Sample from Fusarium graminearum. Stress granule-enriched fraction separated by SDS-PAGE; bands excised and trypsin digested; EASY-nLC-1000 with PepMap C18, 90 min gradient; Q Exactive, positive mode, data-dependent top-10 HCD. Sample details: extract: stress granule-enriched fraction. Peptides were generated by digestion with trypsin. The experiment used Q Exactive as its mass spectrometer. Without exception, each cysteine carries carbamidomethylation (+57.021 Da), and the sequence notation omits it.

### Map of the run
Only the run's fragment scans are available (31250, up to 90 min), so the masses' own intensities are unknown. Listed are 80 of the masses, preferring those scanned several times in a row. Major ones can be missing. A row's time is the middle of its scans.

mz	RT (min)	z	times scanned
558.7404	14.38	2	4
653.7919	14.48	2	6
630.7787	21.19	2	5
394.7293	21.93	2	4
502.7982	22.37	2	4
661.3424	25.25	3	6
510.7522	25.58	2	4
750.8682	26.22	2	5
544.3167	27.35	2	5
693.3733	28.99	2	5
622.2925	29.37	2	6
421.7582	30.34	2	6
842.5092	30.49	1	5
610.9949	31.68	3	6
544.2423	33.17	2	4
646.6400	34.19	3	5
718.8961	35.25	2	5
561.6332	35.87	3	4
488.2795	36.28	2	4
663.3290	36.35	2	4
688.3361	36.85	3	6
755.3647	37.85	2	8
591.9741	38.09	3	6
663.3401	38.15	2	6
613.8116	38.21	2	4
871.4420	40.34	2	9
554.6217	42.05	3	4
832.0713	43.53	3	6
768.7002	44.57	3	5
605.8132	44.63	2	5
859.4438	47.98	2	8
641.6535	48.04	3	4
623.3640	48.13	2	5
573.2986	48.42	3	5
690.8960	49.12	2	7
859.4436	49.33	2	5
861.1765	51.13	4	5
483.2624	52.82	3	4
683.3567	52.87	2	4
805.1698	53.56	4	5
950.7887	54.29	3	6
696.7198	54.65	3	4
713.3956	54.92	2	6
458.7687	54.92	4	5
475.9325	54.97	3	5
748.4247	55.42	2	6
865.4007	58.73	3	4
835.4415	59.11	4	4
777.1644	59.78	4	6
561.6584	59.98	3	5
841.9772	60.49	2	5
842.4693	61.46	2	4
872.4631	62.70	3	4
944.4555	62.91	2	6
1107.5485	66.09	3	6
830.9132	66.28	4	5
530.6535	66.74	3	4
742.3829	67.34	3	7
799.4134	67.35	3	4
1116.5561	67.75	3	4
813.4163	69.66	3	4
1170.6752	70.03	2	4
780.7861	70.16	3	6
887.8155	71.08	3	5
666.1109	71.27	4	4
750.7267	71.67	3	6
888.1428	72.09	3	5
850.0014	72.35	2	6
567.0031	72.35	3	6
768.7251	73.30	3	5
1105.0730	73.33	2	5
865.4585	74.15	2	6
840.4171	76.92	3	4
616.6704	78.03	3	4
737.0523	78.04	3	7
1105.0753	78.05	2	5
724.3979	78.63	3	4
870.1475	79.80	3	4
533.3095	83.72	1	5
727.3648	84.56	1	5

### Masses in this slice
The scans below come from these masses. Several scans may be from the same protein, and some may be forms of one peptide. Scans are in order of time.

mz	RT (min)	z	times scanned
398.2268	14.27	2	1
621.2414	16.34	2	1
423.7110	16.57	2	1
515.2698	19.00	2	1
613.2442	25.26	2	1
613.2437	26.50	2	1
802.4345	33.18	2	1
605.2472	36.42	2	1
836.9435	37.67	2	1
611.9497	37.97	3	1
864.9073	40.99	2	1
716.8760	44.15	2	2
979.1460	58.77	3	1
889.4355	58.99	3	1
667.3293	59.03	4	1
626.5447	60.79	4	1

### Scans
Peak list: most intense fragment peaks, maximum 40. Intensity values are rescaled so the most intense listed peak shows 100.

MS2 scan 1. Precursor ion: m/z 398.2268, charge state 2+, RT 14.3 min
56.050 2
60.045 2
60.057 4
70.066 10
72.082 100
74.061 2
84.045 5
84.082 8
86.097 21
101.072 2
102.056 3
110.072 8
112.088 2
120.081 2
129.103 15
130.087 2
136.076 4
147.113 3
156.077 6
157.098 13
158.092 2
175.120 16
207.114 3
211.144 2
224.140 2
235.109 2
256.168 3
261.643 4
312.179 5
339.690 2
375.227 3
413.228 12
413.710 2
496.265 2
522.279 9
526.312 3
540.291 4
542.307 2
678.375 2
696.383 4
What it could be:
1. GVVLDHR | fairly high
From: Nonribosomal peptide synthetase 5 (NRPS5, I1SAJ7, Gibberella zeae)
Assigned peaks: y(1) +R 175.120; y(2) +H 312.179; y(4) +LD 540.291; b(2) +GV 157.098; b(3) +V 256.168; y(1)-NH3 158.092; y(4)-H2O 522.279; y(4)-H2O^2+ 261.643; a(2) 129.103; imm(V) 72.082; imm(L/I) 86.097; imm(H) 110.072; imm(R-NH3) 112.088

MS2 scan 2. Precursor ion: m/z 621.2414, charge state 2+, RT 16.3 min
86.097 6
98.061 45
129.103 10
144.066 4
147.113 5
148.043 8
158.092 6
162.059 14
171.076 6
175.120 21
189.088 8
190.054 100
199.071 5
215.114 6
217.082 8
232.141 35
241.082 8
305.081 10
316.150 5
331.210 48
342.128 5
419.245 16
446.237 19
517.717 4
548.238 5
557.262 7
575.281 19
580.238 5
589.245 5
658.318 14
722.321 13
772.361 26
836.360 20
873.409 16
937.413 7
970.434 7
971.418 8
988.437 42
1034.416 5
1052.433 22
What it could be:
1. [Acetyl]-M[Oxidation]DTNM[Oxidation]EDVGR | high
From: Serine/threonine-protein phosphatase (FUG_LOCUS350182, A0A2H3FDA5, Gibberella zeae)
Assigned peaks: y(1) +R 175.120; y(2) +G 232.141; y(3) +V 331.210; y(4) +D 446.237; y(5) +E 575.281; y(6) +M[Oxidation] 722.321; y(7) +N 836.360; y(8) +T 937.413; y(9) +D 1052.433; b(1) +[Acetyl]-M[Oxidation] 190.054; b(2) +D 305.081; y(1)-NH3 158.092; y(2)-NH3 215.114; y(6)-CH4SO 658.318; y(7)-CH4SO 772.361; y(8)-CH4SO 873.409; y(9)-CH4SO 988.437; y(9)-H2O 1034.416; y(9)-H2O^2+ 517.717; b(2)-CH4SO 241.082; b(3)-CH4SO 342.128; a(1) 162.059; precursor-CH4SO^2+ 589.245; internal DT-CO 189.088; internal DT-H2O 199.071; internal DT 217.082

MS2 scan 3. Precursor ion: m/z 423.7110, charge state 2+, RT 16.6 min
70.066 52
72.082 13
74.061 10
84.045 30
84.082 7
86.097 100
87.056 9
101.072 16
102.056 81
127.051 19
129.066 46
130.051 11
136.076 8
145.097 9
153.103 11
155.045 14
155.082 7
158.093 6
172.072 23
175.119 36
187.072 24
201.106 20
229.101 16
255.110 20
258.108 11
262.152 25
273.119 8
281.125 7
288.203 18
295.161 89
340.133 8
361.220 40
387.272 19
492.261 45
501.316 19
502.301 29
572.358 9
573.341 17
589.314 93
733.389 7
What it could be:
1. AGEPMVSR | high
From: Serine/threonine-protein phosphatase (FUG_LOCUS350182, A0A2H3FDA5, Gibberella zeae)
Assigned peaks: y(1) +R 175.119; y(2) +S 262.152; y(3) +V 361.220; y(4) +M 492.261; y(5) +P 589.314; y(5)^2+ 295.161; b(2) +AG 129.066; b(3) +E 258.108; y(1)-NH3 158.093; a(2) 101.072; internal GE 187.072; internal PM-CO 201.106; internal PM 229.101; imm(P) 70.066; imm(V) 72.082; imm(E-H2O) 84.045; imm(E) 102.056

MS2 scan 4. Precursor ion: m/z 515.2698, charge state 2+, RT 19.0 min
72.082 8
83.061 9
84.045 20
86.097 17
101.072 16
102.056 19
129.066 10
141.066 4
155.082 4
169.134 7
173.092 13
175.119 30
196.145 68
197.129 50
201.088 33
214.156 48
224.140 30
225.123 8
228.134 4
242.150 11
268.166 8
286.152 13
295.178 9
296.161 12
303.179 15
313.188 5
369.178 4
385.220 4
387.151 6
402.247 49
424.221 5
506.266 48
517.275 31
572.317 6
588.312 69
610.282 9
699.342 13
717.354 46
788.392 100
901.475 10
What it could be:
1. QLAEADVQR | high
From: Serine/threonine-protein phosphatase (FUG_LOCUS350182, A0A2H3FDA5, Gibberella zeae)
Assigned peaks: y(1) +R 175.119; y(2) +Q 303.179; y(3) +V 402.247; y(4) +D 517.275; y(5) +A 588.312; y(6) +E 717.354; y(7) +A 788.392; y(8) +L 901.475; b(2) +QL 242.150; b(3) +A 313.188; y(2)-NH3 286.152; y(3)-NH3 385.220; y(6)-H2O 699.342; b(2)-H2O 224.140; b(2)-NH3 225.123; b(3)-H2O 295.178; b(3)-NH3 296.161; b(4)-H2O 424.221; b(6)-H2O 610.282; a(1) 101.072; a(2) 214.156; precursor-H2O^2+ 506.266; internal AE-CO 173.092; internal AE 201.088; internal VQ 228.134; internal AEAD 387.151; imm(V) 72.082; imm(E-H2O) 84.045; imm(L/I) 86.097; imm(E) 102.056

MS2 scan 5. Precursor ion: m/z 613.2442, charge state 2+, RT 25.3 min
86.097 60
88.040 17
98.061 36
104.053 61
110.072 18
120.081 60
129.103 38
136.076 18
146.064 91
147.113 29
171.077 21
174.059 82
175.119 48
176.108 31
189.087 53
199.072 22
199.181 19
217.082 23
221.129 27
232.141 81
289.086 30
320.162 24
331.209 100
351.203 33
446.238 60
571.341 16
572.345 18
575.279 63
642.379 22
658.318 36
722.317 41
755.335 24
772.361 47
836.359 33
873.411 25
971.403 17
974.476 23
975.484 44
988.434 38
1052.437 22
Compared with scan 2, this peptide measures about 15.99 Da lighter. Shared peaks include scan 2's y(1), y(2), y(3), y(4), y(5), y(6), y(7) and y(9). Shifted by that mass: scan 2's b(1) to 174.059, b(2) to 289.086.
What it could be:
1. [Acetyl]-MDTNM[Oxidation]EDVGR | high
From: Serine/threonine-protein phosphatase (FUG_LOCUS350182, A0A2H3FDA5, Gibberella zeae)
Assigned peaks: y(1) +R 175.119; y(2) +G 232.141; y(3) +V 331.209; y(4) +D 446.238; y(5) +E 575.279; y(6) +M[Oxidation] 722.317; y(7) +N 836.359; y(9) +DT 1052.437; b(1) +[Acetyl]-M 174.059; b(2) +D 289.086; y(6)-CH4SO 658.318; y(7)-CH4SO 772.361; y(8)-CH4SO 873.411; y(9)-CH4SO 988.434; a(1) 146.064; internal DT-CO 189.087; internal DT-H2O 199.072; internal DT 217.082; imm(D) 88.040; imm(M) 104.053

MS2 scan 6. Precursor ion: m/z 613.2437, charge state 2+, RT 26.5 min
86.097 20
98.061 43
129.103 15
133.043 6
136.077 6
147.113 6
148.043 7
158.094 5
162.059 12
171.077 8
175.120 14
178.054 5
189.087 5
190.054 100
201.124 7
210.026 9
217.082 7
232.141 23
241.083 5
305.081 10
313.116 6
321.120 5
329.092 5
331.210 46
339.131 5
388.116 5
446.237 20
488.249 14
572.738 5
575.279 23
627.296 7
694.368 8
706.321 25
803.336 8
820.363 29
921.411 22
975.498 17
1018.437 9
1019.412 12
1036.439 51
Same precursor as scan 5. A modification may sit on another residue here, which would move the fragments between the two sites. Recurring here: scan 5's y(1), y(2), y(3), y(4) and y(5).
What it could be:
1. [Acetyl]-M[Oxidation]DTNMEDVGR | high
From: Serine/threonine-protein phosphatase (FUG_LOCUS350182, A0A2H3FDA5, Gibberella zeae)
Assigned peaks: y(1) +R 175.120; y(2) +G 232.141; y(3) +V 331.210; y(4) +D 446.237; y(5) +E 575.279; y(6) +M 706.321; y(7) +N 820.363; y(8) +T 921.411; y(9) +D 1036.439; b(1) +[Acetyl]-M[Oxidation] 190.054; b(2) +D 305.081; y(1)-NH3 158.094; y(7)-NH3 803.336; y(9)-H2O 1018.437; y(9)-NH3 1019.412; b(2)-CH4SO 241.083; b(3)-H2O 388.116; a(1) 162.059; internal DT-CO 189.087; internal DT 217.082

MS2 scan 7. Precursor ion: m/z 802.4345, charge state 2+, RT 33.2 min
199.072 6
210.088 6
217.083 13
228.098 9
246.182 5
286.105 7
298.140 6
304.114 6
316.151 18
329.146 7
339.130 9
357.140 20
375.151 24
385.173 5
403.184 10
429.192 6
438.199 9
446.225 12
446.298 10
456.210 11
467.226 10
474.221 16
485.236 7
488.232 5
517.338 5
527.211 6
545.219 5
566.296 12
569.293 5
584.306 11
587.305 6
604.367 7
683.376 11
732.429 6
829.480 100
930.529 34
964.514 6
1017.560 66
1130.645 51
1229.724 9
What it could be:
1. ASSEVLSTPGASATVVK | high
From: Aminoglycoside phosphotransferase domain-containing protein (FUG_LOCUS541789, A0A2H3HDF1, Gibberella zeae)
Assigned peaks: y(2) +VK 246.182; y(4) +TV 446.298; y(5) +A 517.338; y(6) +S 604.367; y(8) +GA 732.429; y(9) +P 829.480; y(10) +T 930.529; y(11) +S 1017.560; y(12) +L 1130.645; y(13) +V 1229.724; b(4) 375.151; b(5) +V 474.221; b(6) +L 587.305; b(3)-H2O 228.098; b(4)-H2O 357.140; b(5)-H2O 456.210; b(6)-H2O 569.293; a(5) 446.225; internal SE-H2O 199.072; internal SE 217.083; internal SSE-H2O 286.105; internal SEV-H2O 298.140; internal SSE 304.114; internal SEV 316.151; internal SSEV 403.184; internal PGASAT 485.236

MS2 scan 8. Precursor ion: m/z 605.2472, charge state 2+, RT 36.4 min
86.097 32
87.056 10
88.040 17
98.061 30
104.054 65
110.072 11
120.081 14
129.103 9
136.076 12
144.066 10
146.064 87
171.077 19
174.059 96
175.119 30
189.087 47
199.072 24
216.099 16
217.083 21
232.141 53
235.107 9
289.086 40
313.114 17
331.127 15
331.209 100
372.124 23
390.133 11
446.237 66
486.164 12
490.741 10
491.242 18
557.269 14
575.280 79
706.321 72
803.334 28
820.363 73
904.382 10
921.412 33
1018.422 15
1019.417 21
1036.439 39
Relative to scan 6, the neutral mass is about 15.99 Da lighter. Shared peaks include that scan's y(2), y(3), y(4), y(5), y(6), y(7), y(8) and y(9). Moved by the same mass: that scan's b(1) to 174.059, b(2) to 289.086.
What it could be:
1. [Acetyl]-MDTNMEDVGR | high
From: Serine/threonine-protein phosphatase (FUG_LOCUS350182, A0A2H3FDA5, Gibberella zeae)
Assigned peaks: y(1) +R 175.119; y(2) +G 232.141; y(3) +V 331.209; y(4) +D 446.237; y(5) +E 575.280; y(6) +M 706.321; y(7) +N 820.363; y(8) +T 921.412; y(9) +D 1036.439; b(1) +[Acetyl]-M 174.059; b(2) +D 289.086; b(3) +T 390.133; y(5)-H2O 557.269; y(7)-NH3 803.334; y(8)-NH3 904.382; y(9)-H2O 1018.422; y(9)-NH3 1019.417; b(3)-H2O 372.124; b(4)-H2O 486.164; a(1) 146.064; internal DT-CO 189.087; internal DT-H2O 199.072; internal TN 216.099; internal DT 217.083; internal DTN-H2O 313.114; internal DTN 331.127; imm(N) 87.056; imm(D) 88.040; imm(M) 104.054

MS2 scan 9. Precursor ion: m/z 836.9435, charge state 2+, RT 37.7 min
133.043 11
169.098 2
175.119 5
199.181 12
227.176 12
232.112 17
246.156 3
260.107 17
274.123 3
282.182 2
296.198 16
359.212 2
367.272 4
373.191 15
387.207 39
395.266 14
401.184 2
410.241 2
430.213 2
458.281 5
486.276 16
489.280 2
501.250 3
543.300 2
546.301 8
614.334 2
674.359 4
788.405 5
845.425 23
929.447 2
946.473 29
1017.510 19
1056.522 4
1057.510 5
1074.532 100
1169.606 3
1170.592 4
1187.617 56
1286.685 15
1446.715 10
What it could be:
1. LICVIGATGNQGGSVAR | high
From: Chromosome 2, complete genome (FG03524.1, I1RI95, Gibberella zeae)
Assigned peaks: y(1) +R 175.119; y(2) +A 246.156; y(5) +GSV 489.280; y(6) +G 546.301; y(7) +Q 674.359; y(8) +N 788.405; y(9) +G 845.425; y(10) +T 946.473; y(11) +A 1017.510; y(12) +G 1074.532; y(13) +I 1187.617; y(14) +V 1286.685; y(15) +C 1446.715; b(2) +LI 227.176; b(3) +C 387.207; b(4) +V 486.276; y(10)-NH3 929.447; y(12)-H2O 1056.522; y(12)-NH3 1057.510; y(13)-H2O 1169.606; y(13)-NH3 1170.592; a(2) 199.181; a(3) 359.212; a(4) 458.281; internal CV-CO 232.112; internal CV 260.107; internal IC 274.123; internal ICV 373.191; internal CVIG 430.213; imm(C(cam)) 133.043

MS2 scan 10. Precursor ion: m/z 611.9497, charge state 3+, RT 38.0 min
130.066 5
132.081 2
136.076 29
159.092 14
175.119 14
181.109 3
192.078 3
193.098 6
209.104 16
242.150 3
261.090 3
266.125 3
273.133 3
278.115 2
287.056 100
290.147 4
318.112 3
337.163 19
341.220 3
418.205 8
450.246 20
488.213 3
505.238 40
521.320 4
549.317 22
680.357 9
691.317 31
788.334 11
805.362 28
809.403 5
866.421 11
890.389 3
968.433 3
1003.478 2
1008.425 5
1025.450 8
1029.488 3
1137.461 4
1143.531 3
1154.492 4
What it could be:
1. AHQLVMEGYNWSQDR | high
From: Serine/threonine-protein phosphatase (FUG_LOCUS350182, A0A2H3FDA5, Gibberella zeae)
Assigned peaks: y(1) +R 175.119; y(2) +D 290.147; y(3) +Q 418.205; y(4) +S 505.238; y(5) +W 691.317; y(6) +N 805.362; y(7) +Y 968.433; y(8) +G 1025.450; y(9) +E 1154.492; b(2) +AH 209.104; b(3) +Q 337.163; b(4) +L 450.246; b(5) +V 549.317; b(6) +M 680.357; b(7) +E 809.403; b(8) +G 866.421; b(9) +Y 1029.488; b(10) +N 1143.531; y(4)-NH3 488.213; y(6)-NH3 788.334; y(8)-NH3 1008.425; y(9)-NH3 1137.461; a(2) 181.109; a(5) 521.320; internal QL 242.150; internal ME 261.090; internal HQ 266.125; internal YN 278.115; internal MEG 318.112; internal QLV 341.220; imm(Y) 136.076; imm(W) 159.092

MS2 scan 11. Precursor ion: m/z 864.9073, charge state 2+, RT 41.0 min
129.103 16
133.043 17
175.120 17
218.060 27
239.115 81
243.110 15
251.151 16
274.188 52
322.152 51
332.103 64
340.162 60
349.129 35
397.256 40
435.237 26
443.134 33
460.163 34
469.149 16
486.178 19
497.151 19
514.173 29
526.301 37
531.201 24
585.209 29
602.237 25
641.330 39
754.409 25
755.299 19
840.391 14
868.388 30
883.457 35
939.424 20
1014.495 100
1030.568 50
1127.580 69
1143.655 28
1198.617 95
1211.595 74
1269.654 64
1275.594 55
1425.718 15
What it could be:
1. CGNQAAIMEIDEHLK | high
From: Serine/threonine-protein phosphatase (FUG_LOCUS350182, A0A2H3FDA5, Gibberella zeae)
Assigned peaks: y(3) +HLK 397.256; y(4) +E 526.301; y(5) +D 641.330; y(6) +I 754.409; y(7) +E 883.457; y(8) +M 1014.495; y(9) +I 1127.580; y(10) +A 1198.617; y(11) +A 1269.654; b(2) +CG 218.060; b(3) +N 332.103; b(4) +Q 460.163; b(5) +A 531.201; b(6) +A 602.237; y(1)-H2O 129.103; b(4)-NH3 443.134; b(5)-NH3 514.173; b(6)-NH3 585.209; a(1) 133.043; internal NQ 243.110; internal HL 251.151

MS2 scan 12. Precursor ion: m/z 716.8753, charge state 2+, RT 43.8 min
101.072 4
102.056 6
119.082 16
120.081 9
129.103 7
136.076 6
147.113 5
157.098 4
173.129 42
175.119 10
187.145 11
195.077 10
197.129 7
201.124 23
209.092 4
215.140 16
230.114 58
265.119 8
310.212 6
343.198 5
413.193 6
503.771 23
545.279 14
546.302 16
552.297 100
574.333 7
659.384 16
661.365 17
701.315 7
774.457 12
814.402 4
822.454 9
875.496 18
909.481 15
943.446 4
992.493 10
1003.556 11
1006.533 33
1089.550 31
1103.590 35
What it could be:
1. SLEPPSYLGSLNR | high
From: Aminoglycoside phosphotransferase domain-containing protein (FUG_LOCUS541789, A0A2H3HDF1, Gibberella zeae)
Assigned peaks: y(1) +R 175.119; y(5) 546.302; y(6) +L 659.384; y(7) +Y 822.454; y(8) +S 909.481; y(9) +P 1006.533; y(9)^2+ 503.771; y(10) +P 1103.590; y(10)^2+ 552.297; b(2) +SL 201.124; a(2) 173.129; imm(E) 102.056; imm(Y) 136.076
Another precursor seems to contribute: ITITQTISGTGALR/2 at m/z 716.41, with b(2) 215.140; y(6) 574.333; y(7) 661.365; y(9) 875.496; y(10) 1003.556

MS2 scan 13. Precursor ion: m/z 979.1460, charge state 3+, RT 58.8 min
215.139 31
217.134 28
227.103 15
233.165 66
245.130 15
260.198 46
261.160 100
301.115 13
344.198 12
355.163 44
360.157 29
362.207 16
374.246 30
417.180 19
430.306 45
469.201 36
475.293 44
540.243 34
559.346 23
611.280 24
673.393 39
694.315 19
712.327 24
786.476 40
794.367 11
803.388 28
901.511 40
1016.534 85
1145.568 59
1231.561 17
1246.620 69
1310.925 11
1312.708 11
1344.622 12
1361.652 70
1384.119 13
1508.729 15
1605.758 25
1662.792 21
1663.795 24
What it could be:
1. IFLTPEQNAATSGPFDTEDDLNEGILK | high
From: Aminoglycoside phosphotransferase domain-containing protein (FUG_LOCUS541789, A0A2H3HDF1, Gibberella zeae)
Assigned peaks: y(2) +LK 260.198; y(4) +GI 430.306; y(5) +E 559.346; y(6) +N 673.393; y(7) +L 786.476; y(8) +D 901.511; y(9) +D 1016.534; y(10) +E 1145.568; y(11) +T 1246.620; y(12) +D 1361.652; y(13) +F 1508.729; y(14) +P 1605.758; y(14)^2+ 803.388; y(15) +G 1662.792; b(2) +IF 261.160; b(3) +L 374.246; b(4) +T 475.293; y(12)-NH3 1344.622; a(2) 233.165; internal LT 215.139; internal PF-CO 217.134; internal PE 227.103; internal PF 245.130; internal NEG 301.115; internal FLT-H2O 344.198; internal PEQ 355.163; internal PFD 360.157; internal FLT 362.207; internal GPFD 417.180; internal PEQNA 540.243; internal PEQNAA 611.280; y(15) iso1 1663.795

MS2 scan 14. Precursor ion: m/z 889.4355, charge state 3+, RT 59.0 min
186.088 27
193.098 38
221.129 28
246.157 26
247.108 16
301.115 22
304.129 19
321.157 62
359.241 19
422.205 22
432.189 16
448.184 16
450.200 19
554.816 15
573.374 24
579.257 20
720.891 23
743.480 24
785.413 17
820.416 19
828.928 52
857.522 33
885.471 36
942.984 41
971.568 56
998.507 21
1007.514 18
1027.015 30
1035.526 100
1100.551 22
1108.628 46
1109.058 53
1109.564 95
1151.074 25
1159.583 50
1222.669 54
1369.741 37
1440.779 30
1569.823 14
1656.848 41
What it could be:
1. GAGYTFGQDISEAFNHNNGLTLIAR | high
From: Serine/threonine-protein phosphatase (FUG_LOCUS350182, A0A2H3FDA5, Gibberella zeae)
Assigned peaks: y(2) +AR 246.157; y(3) +I 359.241; y(5) +TL 573.374; y(7) +GL 743.480; y(8) +N 857.522; y(9) +N 971.568; y(10) +H 1108.628; y(10)^2+ 554.816; y(11) +N 1222.669; y(12) +F 1369.741; y(13) +A 1440.779; y(13)^2+ 720.891; y(14) +E 1569.823; y(14)^2+ 785.413; y(15) +S 1656.848; y(15)^2+ 828.928; y(16)^2+ +I 885.471; y(17)^2+ +D 942.984; y(19)^2+ +GQ 1035.526; y(20)^2+ +F 1109.058; y(21)^2+ +T 1159.583; b(3) +GAG 186.088; b(5) +YT 450.200; y(15)-NH3^2+ 820.416; y(18)-NH3^2+ 998.507; y(19)-NH3^2+ 1027.015; y(20)-NH3^2+ 1100.551; y(21)-NH3^2+ 1151.074; b(5)-H2O 432.189; b(6)-H2O 579.257; a(5) 422.205; internal GQD 301.115; internal FGQD 448.184; y(20)^2+ iso1 1109.564

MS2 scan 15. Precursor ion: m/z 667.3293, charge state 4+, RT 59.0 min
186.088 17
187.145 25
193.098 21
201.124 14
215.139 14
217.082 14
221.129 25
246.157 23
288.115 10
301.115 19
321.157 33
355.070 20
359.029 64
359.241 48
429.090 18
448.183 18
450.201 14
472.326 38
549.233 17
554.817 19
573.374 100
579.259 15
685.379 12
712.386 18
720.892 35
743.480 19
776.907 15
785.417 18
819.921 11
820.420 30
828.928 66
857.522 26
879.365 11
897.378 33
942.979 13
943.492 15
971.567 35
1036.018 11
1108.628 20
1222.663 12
Same neutral mass as scan 14, at another charge and at about the same time. Shared peaks include that scan's y(9), y(10), y(10)^2+, y(11), y(13)^2+, y(14)^2+, y(15)^2+ and y(17)^2+.
What it could be:
1. GAGYTFGQDISEAFNHNNGLTLIAR | high
From: Serine/threonine-protein phosphatase (FUG_LOCUS350182, A0A2H3FDA5, Gibberella zeae)
Assigned peaks: y(2) +AR 246.157; y(3) +I 359.241; y(4) +L 472.326; y(5) +T 573.374; y(7) +GL 743.480; y(8) +N 857.522; y(9) +N 971.567; y(10) +H 1108.628; y(10)^2+ 554.817; y(11) +N 1222.663; y(12)^2+ +F 685.379; y(13)^2+ +A 720.892; y(14)^2+ +E 785.417; y(15)^2+ +S 828.928; y(17)^2+ +DI 942.979; b(3) +GAG 186.088; b(5) +YT 450.201; b(9) 897.378; y(14)-NH3^2+ 776.907; y(15)-H2O^2+ 819.921; y(15)-NH3^2+ 820.420; b(6)-H2O 579.259; b(9)-H2O 879.365; internal LT-CO 187.145; internal IS 201.124; internal LT 215.139; internal SE 217.082; internal GQD 301.115; internal FGQD 448.183

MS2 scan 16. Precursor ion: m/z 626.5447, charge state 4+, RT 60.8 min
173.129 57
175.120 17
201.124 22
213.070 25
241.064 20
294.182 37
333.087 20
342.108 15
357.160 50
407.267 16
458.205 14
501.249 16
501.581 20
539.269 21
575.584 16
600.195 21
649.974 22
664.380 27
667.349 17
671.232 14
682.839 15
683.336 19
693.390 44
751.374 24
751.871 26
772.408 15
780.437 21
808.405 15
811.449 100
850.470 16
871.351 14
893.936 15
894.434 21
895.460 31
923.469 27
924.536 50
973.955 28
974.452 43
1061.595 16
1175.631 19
What it could be:
1. CPVTVCGDIHGQFHDLMELFK | high
From: Serine/threonine-protein phosphatase (FUG_LOCUS350182, A0A2H3FDA5, Gibberella zeae)
Assigned peaks: y(2) +FK 294.182; y(3) +L 407.267; y(5) +ME 667.349; y(6) +L 780.437; y(7) +D 895.460; y(11)^2+ 682.839; y(12)^2+ +H 751.374; y(12)^3+ 501.249; y(15)^2+ +GDI 893.936; y(16)^2+ +C 973.955; b(3) +CPV 357.160; b(4) +T 458.205; b(5)-H2O 539.269; b(8)-H2O 871.351; internal CGD 333.087; y(12)^3+ iso1 501.581; y(11)^2+ iso1 683.336; y(12)^2+ iso1 751.871; y(15)^2+ iso1 894.434; y(16)^2+ iso1 974.452

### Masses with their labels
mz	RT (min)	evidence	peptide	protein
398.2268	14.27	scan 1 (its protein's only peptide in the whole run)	GVVLDHR	NRPS5 (rests on one peptide)
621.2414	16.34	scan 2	[Acetyl]-M[Oxidation]DTNM[Oxidation]EDVGR	Serine/threonine-protein phosphatase (A0A2H3FDA5)
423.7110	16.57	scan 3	AGEPMVSR	Serine/threonine-protein phosphatase (A0A2H3FDA5)
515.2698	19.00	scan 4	QLAEADVQR	Serine/threonine-protein phosphatase (A0A2H3FDA5)
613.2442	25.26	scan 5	[Acetyl]-MDTNM[Oxidation]EDVGR	Serine/threonine-protein phosphatase (A0A2H3FDA5)
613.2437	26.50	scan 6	[Acetyl]-M[Oxidation]DTNMEDVGR	Serine/threonine-protein phosphatase (A0A2H3FDA5)
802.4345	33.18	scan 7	ASSEVLSTPGASATVVK	Aminoglycoside phosphotransferase domain-containing protein (A0A2H3HDF1)
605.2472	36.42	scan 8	[Acetyl]-MDTNMEDVGR	Serine/threonine-protein phosphatase (A0A2H3FDA5)
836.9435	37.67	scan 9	LICVIGATGNQGGSVAR	Chromosome 2, complete genome (I1RI95)
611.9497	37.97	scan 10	AHQLVMEGYNWSQDR	Serine/threonine-protein phosphatase (A0A2H3FDA5)
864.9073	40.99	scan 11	CGNQAAIMEIDEHLK	Serine/threonine-protein phosphatase (A0A2H3FDA5)
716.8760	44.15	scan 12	SLEPPSYLGSLNR	Aminoglycoside phosphotransferase domain-containing protein (A0A2H3HDF1)
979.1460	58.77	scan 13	IFLTPEQNAATSGPFDTEDDLNEGILK	Aminoglycoside phosphotransferase domain-containing protein (A0A2H3HDF1)
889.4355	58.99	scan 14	GAGYTFGQDISEAFNHNNGLTLIAR	Serine/threonine-protein phosphatase (A0A2H3FDA5)
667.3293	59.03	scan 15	GAGYTFGQDISEAFNHNNGLTLIAR	Serine/threonine-protein phosphatase (A0A2H3FDA5)
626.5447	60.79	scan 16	CPVTVCGDIHGQFHDLMELFK	Serine/threonine-protein phosphatase (A0A2H3FDA5)

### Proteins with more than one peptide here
- Scans 2, 3, 4, 5, 6, 8, 10, 11, 14, 15 and 16: 7 peptides of Serine/threonine-protein phosphatase (FUG_LOCUS350182, A0A2H3FDA5, Gibberella zeae). These scans cover residues 1-10, 41-49, 69-89, 234-273, 288-302 and 314-321 of its 328 residues.
- Scans 7, 12 and 13: 3 peptides of Aminoglycoside phosphotransferase domain-containing protein (FUG_LOCUS541789, A0A2H3HDF1, Gibberella zeae). These scans cover residues 13-29, 116-128 and 135-161 of its 272 residues.